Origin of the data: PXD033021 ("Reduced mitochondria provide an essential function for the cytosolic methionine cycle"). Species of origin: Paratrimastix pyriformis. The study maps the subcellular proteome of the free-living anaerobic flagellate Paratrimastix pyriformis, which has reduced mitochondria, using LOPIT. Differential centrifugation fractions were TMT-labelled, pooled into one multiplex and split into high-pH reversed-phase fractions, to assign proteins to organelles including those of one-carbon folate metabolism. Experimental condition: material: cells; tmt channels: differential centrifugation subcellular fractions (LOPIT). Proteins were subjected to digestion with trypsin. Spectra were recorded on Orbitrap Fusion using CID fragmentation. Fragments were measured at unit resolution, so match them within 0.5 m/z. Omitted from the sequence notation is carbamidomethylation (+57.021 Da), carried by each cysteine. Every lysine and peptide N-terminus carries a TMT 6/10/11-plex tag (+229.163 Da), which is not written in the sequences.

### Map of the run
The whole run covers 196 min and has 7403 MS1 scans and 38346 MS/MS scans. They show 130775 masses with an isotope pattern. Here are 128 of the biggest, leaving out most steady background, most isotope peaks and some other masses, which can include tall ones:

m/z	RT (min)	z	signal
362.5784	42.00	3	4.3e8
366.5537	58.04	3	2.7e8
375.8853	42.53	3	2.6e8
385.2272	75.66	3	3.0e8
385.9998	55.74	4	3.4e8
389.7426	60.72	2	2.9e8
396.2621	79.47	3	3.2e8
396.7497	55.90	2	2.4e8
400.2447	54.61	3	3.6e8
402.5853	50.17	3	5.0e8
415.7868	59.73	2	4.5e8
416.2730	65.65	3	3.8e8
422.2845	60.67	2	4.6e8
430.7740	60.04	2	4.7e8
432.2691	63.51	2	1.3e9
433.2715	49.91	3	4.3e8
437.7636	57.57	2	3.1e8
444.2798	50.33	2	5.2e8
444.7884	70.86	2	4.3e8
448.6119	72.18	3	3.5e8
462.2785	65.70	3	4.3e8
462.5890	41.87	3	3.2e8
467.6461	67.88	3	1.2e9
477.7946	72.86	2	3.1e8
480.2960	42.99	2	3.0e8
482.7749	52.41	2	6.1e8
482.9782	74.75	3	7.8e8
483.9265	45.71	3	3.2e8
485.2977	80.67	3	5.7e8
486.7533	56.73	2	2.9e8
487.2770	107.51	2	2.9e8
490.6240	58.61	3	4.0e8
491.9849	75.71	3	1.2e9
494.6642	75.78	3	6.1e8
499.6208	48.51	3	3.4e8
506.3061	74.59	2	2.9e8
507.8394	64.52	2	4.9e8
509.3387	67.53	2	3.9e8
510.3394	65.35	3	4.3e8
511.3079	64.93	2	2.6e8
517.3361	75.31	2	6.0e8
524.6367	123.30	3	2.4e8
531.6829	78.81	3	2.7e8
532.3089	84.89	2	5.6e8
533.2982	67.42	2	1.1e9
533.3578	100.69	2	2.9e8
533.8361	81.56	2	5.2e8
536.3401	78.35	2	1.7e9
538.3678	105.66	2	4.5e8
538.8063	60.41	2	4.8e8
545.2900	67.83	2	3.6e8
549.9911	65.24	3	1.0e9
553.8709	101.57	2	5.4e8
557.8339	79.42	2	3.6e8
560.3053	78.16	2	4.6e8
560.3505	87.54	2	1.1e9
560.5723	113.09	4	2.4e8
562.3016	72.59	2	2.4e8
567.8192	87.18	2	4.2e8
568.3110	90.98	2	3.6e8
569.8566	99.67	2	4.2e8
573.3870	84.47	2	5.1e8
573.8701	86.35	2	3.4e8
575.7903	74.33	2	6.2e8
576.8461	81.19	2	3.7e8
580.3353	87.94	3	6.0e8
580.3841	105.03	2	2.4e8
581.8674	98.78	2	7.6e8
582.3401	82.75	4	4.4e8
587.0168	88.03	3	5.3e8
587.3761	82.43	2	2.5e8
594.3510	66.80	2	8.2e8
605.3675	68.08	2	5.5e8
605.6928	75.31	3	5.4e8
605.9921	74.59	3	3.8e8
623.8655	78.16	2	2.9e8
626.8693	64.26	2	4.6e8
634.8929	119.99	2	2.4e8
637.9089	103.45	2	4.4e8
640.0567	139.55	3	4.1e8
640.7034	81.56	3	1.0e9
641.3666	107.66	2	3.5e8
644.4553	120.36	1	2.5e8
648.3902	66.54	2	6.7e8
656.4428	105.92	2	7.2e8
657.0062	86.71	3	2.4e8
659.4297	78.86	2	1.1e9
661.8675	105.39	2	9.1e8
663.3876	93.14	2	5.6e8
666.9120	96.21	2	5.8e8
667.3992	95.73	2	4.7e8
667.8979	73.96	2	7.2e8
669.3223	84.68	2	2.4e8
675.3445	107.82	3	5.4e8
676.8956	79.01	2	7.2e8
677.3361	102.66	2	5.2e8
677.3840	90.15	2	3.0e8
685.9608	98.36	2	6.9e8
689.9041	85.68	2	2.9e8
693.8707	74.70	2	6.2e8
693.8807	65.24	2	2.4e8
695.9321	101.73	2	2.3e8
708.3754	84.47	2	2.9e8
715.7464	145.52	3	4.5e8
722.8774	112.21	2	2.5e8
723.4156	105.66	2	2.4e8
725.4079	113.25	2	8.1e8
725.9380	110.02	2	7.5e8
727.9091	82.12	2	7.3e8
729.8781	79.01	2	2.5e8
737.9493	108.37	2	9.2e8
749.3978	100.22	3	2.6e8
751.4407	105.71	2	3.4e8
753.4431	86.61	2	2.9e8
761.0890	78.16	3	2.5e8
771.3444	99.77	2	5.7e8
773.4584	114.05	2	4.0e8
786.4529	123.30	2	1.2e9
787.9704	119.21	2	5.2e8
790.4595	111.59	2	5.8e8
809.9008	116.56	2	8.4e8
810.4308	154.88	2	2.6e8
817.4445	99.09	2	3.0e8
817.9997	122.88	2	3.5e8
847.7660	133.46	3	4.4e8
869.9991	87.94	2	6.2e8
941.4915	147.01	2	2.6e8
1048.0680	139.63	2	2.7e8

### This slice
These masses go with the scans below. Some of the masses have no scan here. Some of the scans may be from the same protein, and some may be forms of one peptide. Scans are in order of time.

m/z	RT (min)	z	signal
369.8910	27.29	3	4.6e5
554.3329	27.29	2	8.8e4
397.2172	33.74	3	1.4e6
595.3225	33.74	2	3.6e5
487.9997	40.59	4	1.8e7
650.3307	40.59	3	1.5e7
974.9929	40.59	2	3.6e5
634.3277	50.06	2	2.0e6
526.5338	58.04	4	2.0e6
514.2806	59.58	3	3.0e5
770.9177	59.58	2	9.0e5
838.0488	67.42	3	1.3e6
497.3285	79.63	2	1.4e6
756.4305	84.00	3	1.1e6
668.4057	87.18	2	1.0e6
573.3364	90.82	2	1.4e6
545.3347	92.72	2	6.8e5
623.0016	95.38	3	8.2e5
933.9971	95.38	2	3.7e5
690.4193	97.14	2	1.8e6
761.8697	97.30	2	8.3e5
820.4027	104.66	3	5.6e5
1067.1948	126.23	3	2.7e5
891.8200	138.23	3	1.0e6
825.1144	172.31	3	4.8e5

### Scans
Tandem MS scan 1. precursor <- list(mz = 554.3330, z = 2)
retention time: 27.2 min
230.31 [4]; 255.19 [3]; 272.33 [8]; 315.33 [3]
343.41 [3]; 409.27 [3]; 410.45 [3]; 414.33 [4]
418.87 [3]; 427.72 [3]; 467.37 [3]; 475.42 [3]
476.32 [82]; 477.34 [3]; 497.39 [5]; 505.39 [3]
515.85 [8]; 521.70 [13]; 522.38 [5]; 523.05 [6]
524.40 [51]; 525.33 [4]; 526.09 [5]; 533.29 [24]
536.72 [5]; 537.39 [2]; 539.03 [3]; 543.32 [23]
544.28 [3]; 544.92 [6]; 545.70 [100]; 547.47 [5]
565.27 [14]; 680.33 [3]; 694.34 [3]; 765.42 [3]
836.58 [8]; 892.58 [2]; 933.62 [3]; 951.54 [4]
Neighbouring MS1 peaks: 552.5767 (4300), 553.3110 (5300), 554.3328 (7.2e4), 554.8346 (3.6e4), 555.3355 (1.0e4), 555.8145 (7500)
Plausible peptides:
- LAEHRPR [99%]
Fragment annotation: {"y2-NH3": 255.19, "y2": 272.33, "a1": 315.33, "b1": 343.41, "b2": 414.33, "b3": 543.32, "b3 iso1": 544.28, "parent-H2O^2": 545.70, "y4": 565.27, "b4": 680.33, "y5": 694.34, "y6": 765.42, "b5": 836.58, "b6": 933.62}

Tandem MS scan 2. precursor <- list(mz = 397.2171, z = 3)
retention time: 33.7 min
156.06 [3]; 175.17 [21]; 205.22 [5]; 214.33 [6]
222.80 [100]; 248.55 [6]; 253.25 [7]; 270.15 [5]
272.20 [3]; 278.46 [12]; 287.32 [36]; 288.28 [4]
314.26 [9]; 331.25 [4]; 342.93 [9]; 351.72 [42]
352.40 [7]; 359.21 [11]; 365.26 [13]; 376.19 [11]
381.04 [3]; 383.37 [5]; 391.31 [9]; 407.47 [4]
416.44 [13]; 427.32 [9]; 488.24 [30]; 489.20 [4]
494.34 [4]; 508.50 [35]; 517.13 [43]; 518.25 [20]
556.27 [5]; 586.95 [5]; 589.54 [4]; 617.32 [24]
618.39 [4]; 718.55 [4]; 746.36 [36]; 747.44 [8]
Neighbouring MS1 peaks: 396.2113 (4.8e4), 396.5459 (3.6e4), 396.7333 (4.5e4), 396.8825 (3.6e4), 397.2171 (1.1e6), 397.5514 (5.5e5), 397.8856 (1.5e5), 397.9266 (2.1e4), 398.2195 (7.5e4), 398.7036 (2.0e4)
Plausible peptides:
- EEEERLR [95%]
Fragment annotation: {"y1": 175.17, "y3^2": 222.80, "y4^2": 287.32, "a1": 331.25, "y5-H2O^2": 342.93, "y5^2": 351.72, "b1": 359.21, "parent-H2O^3": 391.31, "y6^2": 416.44, "y3-NH3": 427.32, "b2": 488.24, "b2 iso1": 489.20, "b6^2": 508.50, "b3": 617.32, "b3 iso1": 618.39, "b4": 746.36, "b4 iso1": 747.44}

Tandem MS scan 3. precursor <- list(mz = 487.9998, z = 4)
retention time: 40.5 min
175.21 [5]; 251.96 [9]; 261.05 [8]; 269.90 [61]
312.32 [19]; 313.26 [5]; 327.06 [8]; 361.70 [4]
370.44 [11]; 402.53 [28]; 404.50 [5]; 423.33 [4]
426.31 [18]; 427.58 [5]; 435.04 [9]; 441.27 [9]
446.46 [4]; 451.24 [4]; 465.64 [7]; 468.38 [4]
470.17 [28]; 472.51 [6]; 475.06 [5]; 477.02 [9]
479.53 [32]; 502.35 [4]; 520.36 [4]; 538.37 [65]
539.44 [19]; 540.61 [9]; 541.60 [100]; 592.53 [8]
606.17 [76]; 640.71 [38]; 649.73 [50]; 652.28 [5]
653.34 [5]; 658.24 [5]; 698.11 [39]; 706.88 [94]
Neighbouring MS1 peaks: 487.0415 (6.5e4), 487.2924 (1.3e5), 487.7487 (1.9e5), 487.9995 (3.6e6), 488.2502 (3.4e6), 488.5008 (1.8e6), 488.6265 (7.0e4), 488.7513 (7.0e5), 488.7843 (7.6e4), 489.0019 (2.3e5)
Plausible peptides:
- TDKYDESNPEHR [99%]
Fragment annotation: {"y1": 175.21, "y4^2": 269.90, "y2": 312.32, "y6^2": 370.44, "b3^2": 402.53, "y3-H2O": 423.33, "y7^2": 435.04, "y3": 441.27, "b2": 446.46, "y4-H2O": 520.36, "y4": 538.37, "y4 iso1": 539.44, "b5^2": 541.60, "b11^3": 592.53, "b6^2": 606.17, "b7^2": 649.73, "y5": 652.28}

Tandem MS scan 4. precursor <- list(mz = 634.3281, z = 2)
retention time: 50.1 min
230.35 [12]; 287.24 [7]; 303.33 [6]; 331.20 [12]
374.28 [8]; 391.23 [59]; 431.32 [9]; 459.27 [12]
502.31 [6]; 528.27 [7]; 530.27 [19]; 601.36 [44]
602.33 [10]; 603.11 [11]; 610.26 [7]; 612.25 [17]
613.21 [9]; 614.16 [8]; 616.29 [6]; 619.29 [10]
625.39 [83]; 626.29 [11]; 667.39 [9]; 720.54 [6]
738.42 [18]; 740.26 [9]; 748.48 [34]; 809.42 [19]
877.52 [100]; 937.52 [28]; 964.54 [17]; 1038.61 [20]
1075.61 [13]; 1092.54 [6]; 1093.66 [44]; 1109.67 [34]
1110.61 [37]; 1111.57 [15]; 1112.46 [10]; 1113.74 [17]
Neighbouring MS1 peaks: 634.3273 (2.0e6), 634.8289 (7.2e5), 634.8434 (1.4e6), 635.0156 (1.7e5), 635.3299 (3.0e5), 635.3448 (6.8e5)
Plausible peptides:
- TQAAFESER [99%]
Fragment annotation: {"y2-NH3": 287.24, "a1": 303.33, "b1": 331.20, "y3-NH3": 374.28, "y3": 391.23, "a2": 431.32, "b2": 459.27, "b3": 530.27, "b4": 601.36, "b4 iso1": 602.33, "parent-H2O^2": 625.39, "y5": 667.39, "y6": 738.42, "b5": 748.48, "y7": 809.42, "b6": 877.52, "y8": 937.52, "b7": 964.54, "b8-H2O": 1075.61, "b8": 1093.66}

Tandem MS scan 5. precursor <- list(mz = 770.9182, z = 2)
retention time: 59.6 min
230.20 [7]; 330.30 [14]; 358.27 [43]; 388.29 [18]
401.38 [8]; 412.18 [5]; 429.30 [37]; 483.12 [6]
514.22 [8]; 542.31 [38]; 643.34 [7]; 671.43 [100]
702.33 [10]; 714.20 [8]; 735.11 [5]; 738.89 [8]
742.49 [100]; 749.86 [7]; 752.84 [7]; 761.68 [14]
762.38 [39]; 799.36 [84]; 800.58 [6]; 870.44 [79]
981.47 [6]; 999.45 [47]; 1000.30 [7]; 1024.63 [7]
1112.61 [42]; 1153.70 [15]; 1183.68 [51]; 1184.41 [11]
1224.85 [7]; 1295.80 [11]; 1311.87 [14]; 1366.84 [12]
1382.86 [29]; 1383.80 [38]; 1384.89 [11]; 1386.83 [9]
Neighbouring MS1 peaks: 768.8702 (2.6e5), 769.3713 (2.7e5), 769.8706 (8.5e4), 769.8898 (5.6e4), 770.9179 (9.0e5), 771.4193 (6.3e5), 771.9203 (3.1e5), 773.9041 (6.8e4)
Plausible peptides:
- QALEAPGQEAAAR [99%]
Fragment annotation: {"a1": 330.30, "b1": 358.27, "y4": 388.29, "a2": 401.38, "b2-NH3": 412.18, "b2": 429.30, "b3": 542.31, "a4": 643.34, "b4": 671.43, "y7": 702.33, "b5": 742.49, "parent-H2O^2": 762.38, "y8": 799.36, "y9": 870.44, "y10-H2O": 981.47, "y10": 999.45, "y10 iso1": 1000.30, "b8": 1024.63, "y11": 1112.61, "b9": 1153.70, "y12": 1183.68, "b10": 1224.85, "b11": 1295.80, "b12": 1366.84}

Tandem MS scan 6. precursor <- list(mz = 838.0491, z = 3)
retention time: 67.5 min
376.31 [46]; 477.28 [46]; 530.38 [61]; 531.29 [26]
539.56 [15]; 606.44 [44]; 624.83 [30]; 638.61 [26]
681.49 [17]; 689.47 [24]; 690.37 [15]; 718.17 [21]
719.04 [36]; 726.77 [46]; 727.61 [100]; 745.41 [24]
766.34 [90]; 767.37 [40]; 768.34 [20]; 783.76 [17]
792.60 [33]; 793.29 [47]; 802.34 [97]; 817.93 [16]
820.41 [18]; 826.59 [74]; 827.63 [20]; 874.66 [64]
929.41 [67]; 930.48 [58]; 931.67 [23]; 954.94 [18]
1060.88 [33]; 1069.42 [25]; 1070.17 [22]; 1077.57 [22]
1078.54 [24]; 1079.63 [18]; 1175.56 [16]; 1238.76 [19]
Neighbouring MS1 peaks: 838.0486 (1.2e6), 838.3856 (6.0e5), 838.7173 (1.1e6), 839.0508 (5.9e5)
Plausible peptides:
- TAQSQCTACTGGMYCETK [99%]
Fragment annotation: {"y1": 376.31, "y2": 477.28, "b3": 530.38, "b3 iso1": 531.29, "b8^2": 539.56, "y3": 606.44, "y9^2": 638.61, "b11-H2O^2": 689.47, "y10^2 or b12-H2O^2": 718.17, "b12^2": 726.77, "b5": 745.41, "y4": 766.34, "y4 iso1": 767.37, "b13^2": 792.60, "y5": 929.41, "b17^2": 1069.42, "b8": 1077.57}

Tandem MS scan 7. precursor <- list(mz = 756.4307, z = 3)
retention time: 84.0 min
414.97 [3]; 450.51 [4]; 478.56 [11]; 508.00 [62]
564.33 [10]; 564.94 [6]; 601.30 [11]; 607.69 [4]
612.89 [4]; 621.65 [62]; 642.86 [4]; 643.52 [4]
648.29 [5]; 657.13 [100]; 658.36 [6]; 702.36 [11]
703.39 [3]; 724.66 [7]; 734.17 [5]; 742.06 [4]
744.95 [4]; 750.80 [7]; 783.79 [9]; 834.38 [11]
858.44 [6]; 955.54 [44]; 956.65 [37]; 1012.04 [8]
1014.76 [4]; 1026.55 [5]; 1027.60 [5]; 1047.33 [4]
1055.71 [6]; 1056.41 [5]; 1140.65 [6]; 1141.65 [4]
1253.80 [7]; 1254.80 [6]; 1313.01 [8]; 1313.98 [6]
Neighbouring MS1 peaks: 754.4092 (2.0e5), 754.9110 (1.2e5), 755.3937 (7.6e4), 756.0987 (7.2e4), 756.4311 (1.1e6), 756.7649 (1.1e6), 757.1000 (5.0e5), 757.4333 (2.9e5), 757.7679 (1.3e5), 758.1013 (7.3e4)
Plausible peptides:
- KLQADLNAPGVTPEEAR [99%]
Fragment annotation: {"b3^2": 414.97, "b4^2": 450.51, "y9^2": 478.56, "b5^2": 508.00, "b6^2": 564.33, "y5": 601.30, "b7^2": 621.65, "b8^2": 657.13, "y6": 702.36, "y6 iso1": 703.39, "b10^2": 734.17, "b11^2": 783.79, "b12^2": 834.38, "y8": 858.44, "y9": 955.54, "b5": 1014.76, "y10": 1026.55, "b16^2": 1047.33, "y11": 1140.65, "y11 iso1": 1141.65, "y12": 1253.80, "y12 iso1": 1254.80, "b8": 1313.01, "b8 iso1": 1313.98}

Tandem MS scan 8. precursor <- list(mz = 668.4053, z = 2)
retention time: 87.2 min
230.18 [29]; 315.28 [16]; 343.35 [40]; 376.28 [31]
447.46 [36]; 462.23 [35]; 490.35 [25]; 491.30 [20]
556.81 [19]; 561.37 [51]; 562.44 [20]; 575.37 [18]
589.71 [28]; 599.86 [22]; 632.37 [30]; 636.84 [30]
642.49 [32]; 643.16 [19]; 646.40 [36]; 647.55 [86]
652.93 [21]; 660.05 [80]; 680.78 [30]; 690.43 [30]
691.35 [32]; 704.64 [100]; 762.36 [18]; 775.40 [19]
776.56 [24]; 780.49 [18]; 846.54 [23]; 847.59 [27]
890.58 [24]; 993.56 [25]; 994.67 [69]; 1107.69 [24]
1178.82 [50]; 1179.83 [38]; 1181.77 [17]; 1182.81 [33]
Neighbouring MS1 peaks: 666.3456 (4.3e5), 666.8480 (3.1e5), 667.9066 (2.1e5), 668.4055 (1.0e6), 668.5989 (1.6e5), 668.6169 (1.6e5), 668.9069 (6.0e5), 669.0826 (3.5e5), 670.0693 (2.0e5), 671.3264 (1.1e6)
Plausible peptides:
- LFAEAQAK [99%]
Fragment annotation: {"a1": 315.28, "b1": 343.35, "y1": 376.28, "y2": 447.46, "a2": 462.23, "b2": 490.35, "b3": 561.37, "b3 iso1": 562.44, "y3": 575.37, "y4": 646.40, "b4": 690.43, "y5": 775.40, "y6": 846.54, "y7": 993.56}

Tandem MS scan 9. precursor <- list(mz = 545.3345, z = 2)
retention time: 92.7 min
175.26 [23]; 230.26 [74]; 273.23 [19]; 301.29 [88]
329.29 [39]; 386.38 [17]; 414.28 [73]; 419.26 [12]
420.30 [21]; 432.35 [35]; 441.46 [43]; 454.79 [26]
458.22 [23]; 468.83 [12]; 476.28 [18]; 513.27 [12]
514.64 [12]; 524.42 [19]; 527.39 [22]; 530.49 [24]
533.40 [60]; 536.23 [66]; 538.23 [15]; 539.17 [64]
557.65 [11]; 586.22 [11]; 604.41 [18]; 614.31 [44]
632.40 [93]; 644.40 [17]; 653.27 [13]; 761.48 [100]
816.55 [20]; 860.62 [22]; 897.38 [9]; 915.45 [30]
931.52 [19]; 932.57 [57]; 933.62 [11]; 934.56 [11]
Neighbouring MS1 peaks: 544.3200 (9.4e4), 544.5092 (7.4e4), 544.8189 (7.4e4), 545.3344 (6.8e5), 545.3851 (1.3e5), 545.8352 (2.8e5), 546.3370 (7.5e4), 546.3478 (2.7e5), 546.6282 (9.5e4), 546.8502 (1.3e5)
Plausible peptides:
- VFGVPSVR [99%]
Fragment annotation: {"y1": 175.26, "a1": 301.29, "b1": 329.29, "y4": 458.22, "b2": 476.28, "b3": 533.40, "parent-H2O^2": 536.23, "a4": 604.41, "y6": 614.31, "b4": 632.40, "y7": 761.48, "b6": 816.55, "b7": 915.45}

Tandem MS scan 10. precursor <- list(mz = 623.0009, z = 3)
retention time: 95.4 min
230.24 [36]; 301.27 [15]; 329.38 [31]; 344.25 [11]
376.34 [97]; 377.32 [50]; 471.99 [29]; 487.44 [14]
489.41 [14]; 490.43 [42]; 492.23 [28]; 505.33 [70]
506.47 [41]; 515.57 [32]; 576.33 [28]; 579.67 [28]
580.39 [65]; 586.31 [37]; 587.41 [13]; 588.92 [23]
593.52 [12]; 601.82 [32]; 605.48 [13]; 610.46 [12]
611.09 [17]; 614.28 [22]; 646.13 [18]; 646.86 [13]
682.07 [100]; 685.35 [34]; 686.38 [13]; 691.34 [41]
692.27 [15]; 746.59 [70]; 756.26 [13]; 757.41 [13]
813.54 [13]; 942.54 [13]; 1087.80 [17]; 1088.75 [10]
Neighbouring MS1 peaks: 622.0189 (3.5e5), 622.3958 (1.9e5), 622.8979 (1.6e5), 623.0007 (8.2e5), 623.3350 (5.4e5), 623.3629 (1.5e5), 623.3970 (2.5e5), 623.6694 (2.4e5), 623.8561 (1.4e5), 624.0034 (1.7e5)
Plausible peptides:
- DAAVVQESFDAEK [99%]
Fragment annotation: {"y1": 376.34, "b7^2": 471.99, "y2": 505.33, "b8^2": 515.57, "y3": 576.33, "b4": 586.31, "b4 iso1": 587.41, "b9^2": 588.92, "b10^2": 646.13, "b11^2": 682.07, "b5": 685.35, "b5 iso1": 686.38, "y4": 691.34, "y4 iso1": 692.27, "b12^2": 746.59, "b6": 813.54, "b7": 942.54}

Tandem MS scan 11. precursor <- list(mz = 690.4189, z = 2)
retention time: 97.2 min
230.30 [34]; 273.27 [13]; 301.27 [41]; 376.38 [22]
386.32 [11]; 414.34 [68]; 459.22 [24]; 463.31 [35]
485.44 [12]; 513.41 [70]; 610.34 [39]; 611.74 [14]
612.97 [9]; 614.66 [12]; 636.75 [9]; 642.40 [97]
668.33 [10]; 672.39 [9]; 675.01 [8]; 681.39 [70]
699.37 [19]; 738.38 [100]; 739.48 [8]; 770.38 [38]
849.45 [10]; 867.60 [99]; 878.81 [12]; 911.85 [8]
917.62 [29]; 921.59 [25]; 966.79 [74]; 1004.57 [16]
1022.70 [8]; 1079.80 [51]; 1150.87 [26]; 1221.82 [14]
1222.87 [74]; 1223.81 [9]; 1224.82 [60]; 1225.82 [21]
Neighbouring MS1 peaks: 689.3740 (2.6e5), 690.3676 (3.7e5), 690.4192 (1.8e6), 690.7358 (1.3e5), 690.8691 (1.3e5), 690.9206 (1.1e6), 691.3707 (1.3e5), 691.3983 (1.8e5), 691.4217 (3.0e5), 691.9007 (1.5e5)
Plausible peptides:
- ALVEQFSK [99%]
Fragment annotation: {"a1": 273.27, "b1": 301.27, "y1": 376.38, "a2": 386.32, "b2": 414.34, "y2": 463.31, "a3": 485.44, "b3": 513.41, "y3": 610.34, "b4": 642.40, "parent-H2O^2": 681.39, "y4": 738.38, "y4 iso1": 739.48, "b5": 770.38, "y5-H2O": 849.45, "y5": 867.60, "b6": 917.62, "y6": 966.79, "b7": 1004.57, "y7": 1079.80}

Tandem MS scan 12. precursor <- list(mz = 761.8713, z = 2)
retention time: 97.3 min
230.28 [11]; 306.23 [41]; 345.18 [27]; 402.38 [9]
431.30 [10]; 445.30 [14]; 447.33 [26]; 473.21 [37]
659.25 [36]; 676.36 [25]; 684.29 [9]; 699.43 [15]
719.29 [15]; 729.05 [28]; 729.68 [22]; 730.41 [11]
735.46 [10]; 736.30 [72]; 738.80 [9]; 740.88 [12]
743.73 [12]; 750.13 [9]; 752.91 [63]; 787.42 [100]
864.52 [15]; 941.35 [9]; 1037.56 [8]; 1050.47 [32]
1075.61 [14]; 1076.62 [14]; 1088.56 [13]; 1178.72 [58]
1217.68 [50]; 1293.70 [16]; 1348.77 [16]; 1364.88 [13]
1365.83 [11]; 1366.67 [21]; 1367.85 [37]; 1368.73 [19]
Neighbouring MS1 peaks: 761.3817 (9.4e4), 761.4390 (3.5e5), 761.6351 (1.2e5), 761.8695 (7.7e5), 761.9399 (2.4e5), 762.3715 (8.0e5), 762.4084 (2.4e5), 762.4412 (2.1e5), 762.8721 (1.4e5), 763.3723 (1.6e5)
Plausible peptides:
- DGAWQPGFEMR [99%]
Fragment annotation: {"y2": 306.23, "b1": 345.18, "b2": 402.38, "a3": 445.30, "b3": 473.21, "b4": 659.25, "y6-NH3": 719.29, "y6": 736.30, "parent-H2O^2": 752.91, "b5": 787.42, "y7": 864.52, "b7": 941.35, "y8": 1050.47, "b8": 1088.56, "y10": 1178.72, "b9": 1217.68, "b10": 1348.77}

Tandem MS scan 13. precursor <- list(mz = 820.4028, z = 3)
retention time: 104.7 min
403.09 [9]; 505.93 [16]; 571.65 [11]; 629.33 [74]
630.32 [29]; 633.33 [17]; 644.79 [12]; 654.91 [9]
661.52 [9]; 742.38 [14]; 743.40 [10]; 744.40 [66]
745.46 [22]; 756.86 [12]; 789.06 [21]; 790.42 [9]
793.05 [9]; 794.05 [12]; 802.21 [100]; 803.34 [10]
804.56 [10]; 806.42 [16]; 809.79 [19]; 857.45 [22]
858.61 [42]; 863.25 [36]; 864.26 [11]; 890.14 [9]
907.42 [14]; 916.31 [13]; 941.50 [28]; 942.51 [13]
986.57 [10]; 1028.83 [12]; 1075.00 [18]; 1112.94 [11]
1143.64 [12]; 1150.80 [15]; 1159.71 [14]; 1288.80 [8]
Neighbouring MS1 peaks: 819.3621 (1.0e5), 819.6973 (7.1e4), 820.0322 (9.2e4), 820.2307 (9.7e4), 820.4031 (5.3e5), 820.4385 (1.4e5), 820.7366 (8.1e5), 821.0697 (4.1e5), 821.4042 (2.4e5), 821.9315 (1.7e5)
Plausible peptides:
- AQAELAQSMEGQELDPEEVR [99%]
Fragment annotation: {"y3": 403.09, "y5 or b4": 629.33, "b10^2": 644.79, "b5": 742.38, "y6": 744.40, "y6 iso1": 745.46, "b13-H2O^2": 793.05, "b13^2": 802.21, "y7": 857.45, "b14^2": 858.61, "y16^2 or b15^2": 916.31, "b7": 941.50, "b7 iso1": 942.51, "y8": 986.57, "b9": 1159.71}

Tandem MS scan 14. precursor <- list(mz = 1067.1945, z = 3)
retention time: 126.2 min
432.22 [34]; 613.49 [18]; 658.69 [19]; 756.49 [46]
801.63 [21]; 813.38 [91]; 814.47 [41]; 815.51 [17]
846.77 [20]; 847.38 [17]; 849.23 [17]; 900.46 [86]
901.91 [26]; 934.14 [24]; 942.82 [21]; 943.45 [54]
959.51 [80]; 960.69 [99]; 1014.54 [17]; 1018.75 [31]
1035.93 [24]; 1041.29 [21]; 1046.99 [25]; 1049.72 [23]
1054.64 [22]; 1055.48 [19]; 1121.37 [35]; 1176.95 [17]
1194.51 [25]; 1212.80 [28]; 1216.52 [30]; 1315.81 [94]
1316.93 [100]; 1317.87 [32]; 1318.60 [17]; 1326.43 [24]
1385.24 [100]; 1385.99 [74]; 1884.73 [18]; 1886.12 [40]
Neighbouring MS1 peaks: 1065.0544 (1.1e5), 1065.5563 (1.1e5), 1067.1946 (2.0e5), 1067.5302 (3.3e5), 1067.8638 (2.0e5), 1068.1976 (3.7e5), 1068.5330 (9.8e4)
Plausible peptides:
- GVSAAACLPCVPGQVCSSVGLSGPNLPCR [90%]
Fragment annotation: {"y3": 432.22, "y6": 756.49, "y7": 813.38, "y7 iso1": 814.47, "b15^2": 849.23, "y8": 900.46, "y18-H2O^2": 934.14, "y18^2": 943.45, "b8": 959.51, "y21^2": 1121.37, "b22^2": 1194.51, "b10": 1216.52, "b11": 1315.81}

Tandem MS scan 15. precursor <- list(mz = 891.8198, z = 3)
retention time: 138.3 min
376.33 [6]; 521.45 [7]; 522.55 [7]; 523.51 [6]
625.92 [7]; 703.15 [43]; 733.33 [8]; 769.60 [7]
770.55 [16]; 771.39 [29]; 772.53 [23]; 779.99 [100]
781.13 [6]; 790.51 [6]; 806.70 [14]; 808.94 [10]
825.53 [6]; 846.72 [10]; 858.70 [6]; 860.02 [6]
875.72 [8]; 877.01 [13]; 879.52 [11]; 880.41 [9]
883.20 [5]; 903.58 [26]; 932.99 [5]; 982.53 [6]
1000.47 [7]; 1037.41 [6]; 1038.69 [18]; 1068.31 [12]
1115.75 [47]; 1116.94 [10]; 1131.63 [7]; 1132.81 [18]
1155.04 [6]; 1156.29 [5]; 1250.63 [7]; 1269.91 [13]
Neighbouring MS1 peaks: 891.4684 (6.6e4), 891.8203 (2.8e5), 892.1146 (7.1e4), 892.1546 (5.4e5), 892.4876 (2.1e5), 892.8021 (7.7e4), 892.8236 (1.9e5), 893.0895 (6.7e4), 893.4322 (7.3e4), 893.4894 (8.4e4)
Plausible peptides:
- FVVQSLPDPGPGPDGPIPETVVAR [90%]
Fragment annotation: {"y12^2": 625.92, "y14^2": 703.15, "y7": 771.39, "y16^2": 779.99, "b5": 790.51, "b15^2": 846.72, "y18-H2O^2": 877.01, "b6": 903.58, "b7-H2O": 982.53, "y10": 1038.69, "b20^2 or b8": 1115.75, "y12": 1250.63, "b10": 1269.91}

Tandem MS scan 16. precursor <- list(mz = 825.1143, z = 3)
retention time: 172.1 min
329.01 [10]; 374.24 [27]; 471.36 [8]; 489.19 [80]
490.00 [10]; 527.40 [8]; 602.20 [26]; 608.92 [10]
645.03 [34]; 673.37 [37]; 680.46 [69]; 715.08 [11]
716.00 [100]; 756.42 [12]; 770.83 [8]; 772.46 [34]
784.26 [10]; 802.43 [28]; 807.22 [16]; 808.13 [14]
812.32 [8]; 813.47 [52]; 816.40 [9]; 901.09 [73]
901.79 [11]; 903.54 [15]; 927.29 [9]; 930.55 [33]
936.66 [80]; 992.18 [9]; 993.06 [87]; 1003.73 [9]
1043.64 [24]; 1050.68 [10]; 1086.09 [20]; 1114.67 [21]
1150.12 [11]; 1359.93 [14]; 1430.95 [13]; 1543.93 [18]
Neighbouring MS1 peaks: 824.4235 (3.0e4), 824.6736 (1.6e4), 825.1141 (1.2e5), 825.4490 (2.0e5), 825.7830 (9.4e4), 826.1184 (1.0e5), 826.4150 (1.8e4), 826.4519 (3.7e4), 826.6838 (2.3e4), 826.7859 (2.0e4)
Plausible peptides:
- ALLTQFQADAAALQEALDAQR [99%]
Fragment annotation: {"y3": 374.24, "y4-H2O": 471.36, "y4": 489.19, "y4 iso1": 490.00, "b3": 527.40, "y5": 602.20, "b10^2": 645.03, "y6": 673.37, "b11^2": 680.46, "b12^2": 716.00, "b5": 756.42, "b13^2": 772.46, "y7": 802.43, "b15^2": 901.09, "b6": 903.54, "y8": 930.55, "b16^2": 936.66, "b17^2": 993.06, "a7": 1003.73, "y9": 1043.64, "b18^2": 1050.68, "b19^2": 1086.09, "y10": 1114.67, "b20^2": 1150.12, "b11": 1359.93, "b12": 1430.95, "b13": 1543.93}

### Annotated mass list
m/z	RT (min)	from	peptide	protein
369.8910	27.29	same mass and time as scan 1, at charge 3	LAEHRPR	Uncharacterized protein (A0ABQ8UG00)
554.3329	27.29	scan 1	LAEHRPR	Uncharacterized protein (A0ABQ8UG00)
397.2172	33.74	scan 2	EEEERLR	Myosin-2 heavy chain (A0ABQ8UV24)
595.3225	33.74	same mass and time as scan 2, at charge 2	EEEERLR	Myosin-2 heavy chain (A0ABQ8UV24)
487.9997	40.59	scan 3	TDKYDESNPEHR	Sterol 4-C-methyltransferase strm-1 (A0ABQ8UBX8)
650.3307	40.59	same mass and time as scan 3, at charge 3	TDKYDESNPEHR	Sterol 4-C-methyltransferase strm-1 (A0ABQ8UBX8)
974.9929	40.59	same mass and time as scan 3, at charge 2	TDKYDESNPEHR	Sterol 4-C-methyltransferase strm-1 (A0ABQ8UBX8)
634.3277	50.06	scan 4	TQAAFESER	Myosin-2 heavy chain (A0ABQ8UV24)
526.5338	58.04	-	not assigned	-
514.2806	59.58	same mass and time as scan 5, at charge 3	QALEAPGQEAAAR	Myosin-2 heavy chain (A0ABQ8UV24)
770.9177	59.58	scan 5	QALEAPGQEAAAR	Myosin-2 heavy chain (A0ABQ8UV24)
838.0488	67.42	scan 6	TAQSQCTACTGGMYCETK	Myosin-2 heavy chain (A0ABQ8UV24)
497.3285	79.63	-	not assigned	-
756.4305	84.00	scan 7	KLQADLNAPGVTPEEAR	Myosin-2 heavy chain (A0ABQ8UV24)
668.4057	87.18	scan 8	LFAEAQAK	Sterol 4-C-methyltransferase strm-1 (A0ABQ8UBX8)
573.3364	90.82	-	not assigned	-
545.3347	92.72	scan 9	VFGVPSVR	Myosin-2 heavy chain (A0ABQ8UV24)
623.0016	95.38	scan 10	DAAVVQESFDAEK	Myosin-2 heavy chain (A0ABQ8UV24)
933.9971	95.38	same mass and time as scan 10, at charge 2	DAAVVQESFDAEK	Myosin-2 heavy chain (A0ABQ8UV24)
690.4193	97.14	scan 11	ALVEQFSK	Myosin-2 heavy chain (A0ABQ8UV24)
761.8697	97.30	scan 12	DGAWQPGFEMR	Uncharacterized protein (A0ABQ8UG00)
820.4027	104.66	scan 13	AQAELAQSMEGQELDPEEVR	Myosin-2 heavy chain (A0ABQ8UV24)
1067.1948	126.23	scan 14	GVSAAACLPCVPGQVCSSVGLSGPNLPCR	Myosin-2 heavy chain (A0ABQ8UV24)
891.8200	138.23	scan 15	FVVQSLPDPGPGPDGPIPETVVAR	Uncharacterized protein (A0ABQ8UG00)
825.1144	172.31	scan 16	ALLTQFQADAAALQEALDAQR	Myosin-2 heavy chain (A0ABQ8UV24)

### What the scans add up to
- Scans 1, 12 and 15: 3 peptides of Uncharacterized protein (PAPYR_6162, A0ABQ8UG00). These scans cover residues 76-82, 919-942 and 1170-1180 of its 1413 residues.
- Scans 2, 4, 5, 6, 7, 9, 10, 11, 13, 14 and 16: 11 peptides of Myosin-2 heavy chain (PAPYR_185, A0ABQ8UV24). These scans cover residues 313-320, 1464-1492, 3775-3792, 6227-6247, 6335-6351, 6689-6708, 6721-6729, 6813-6833, 7478-7484 and 8055-8067 of its 8148 residues.
- Scans 3 and 8: 2 peptides of Sterol 4-C-methyltransferase strm-1 (PAPYR_9081, A0ABQ8UBX8). These scans cover residues 50-57 and 226-237 of its 359 residues.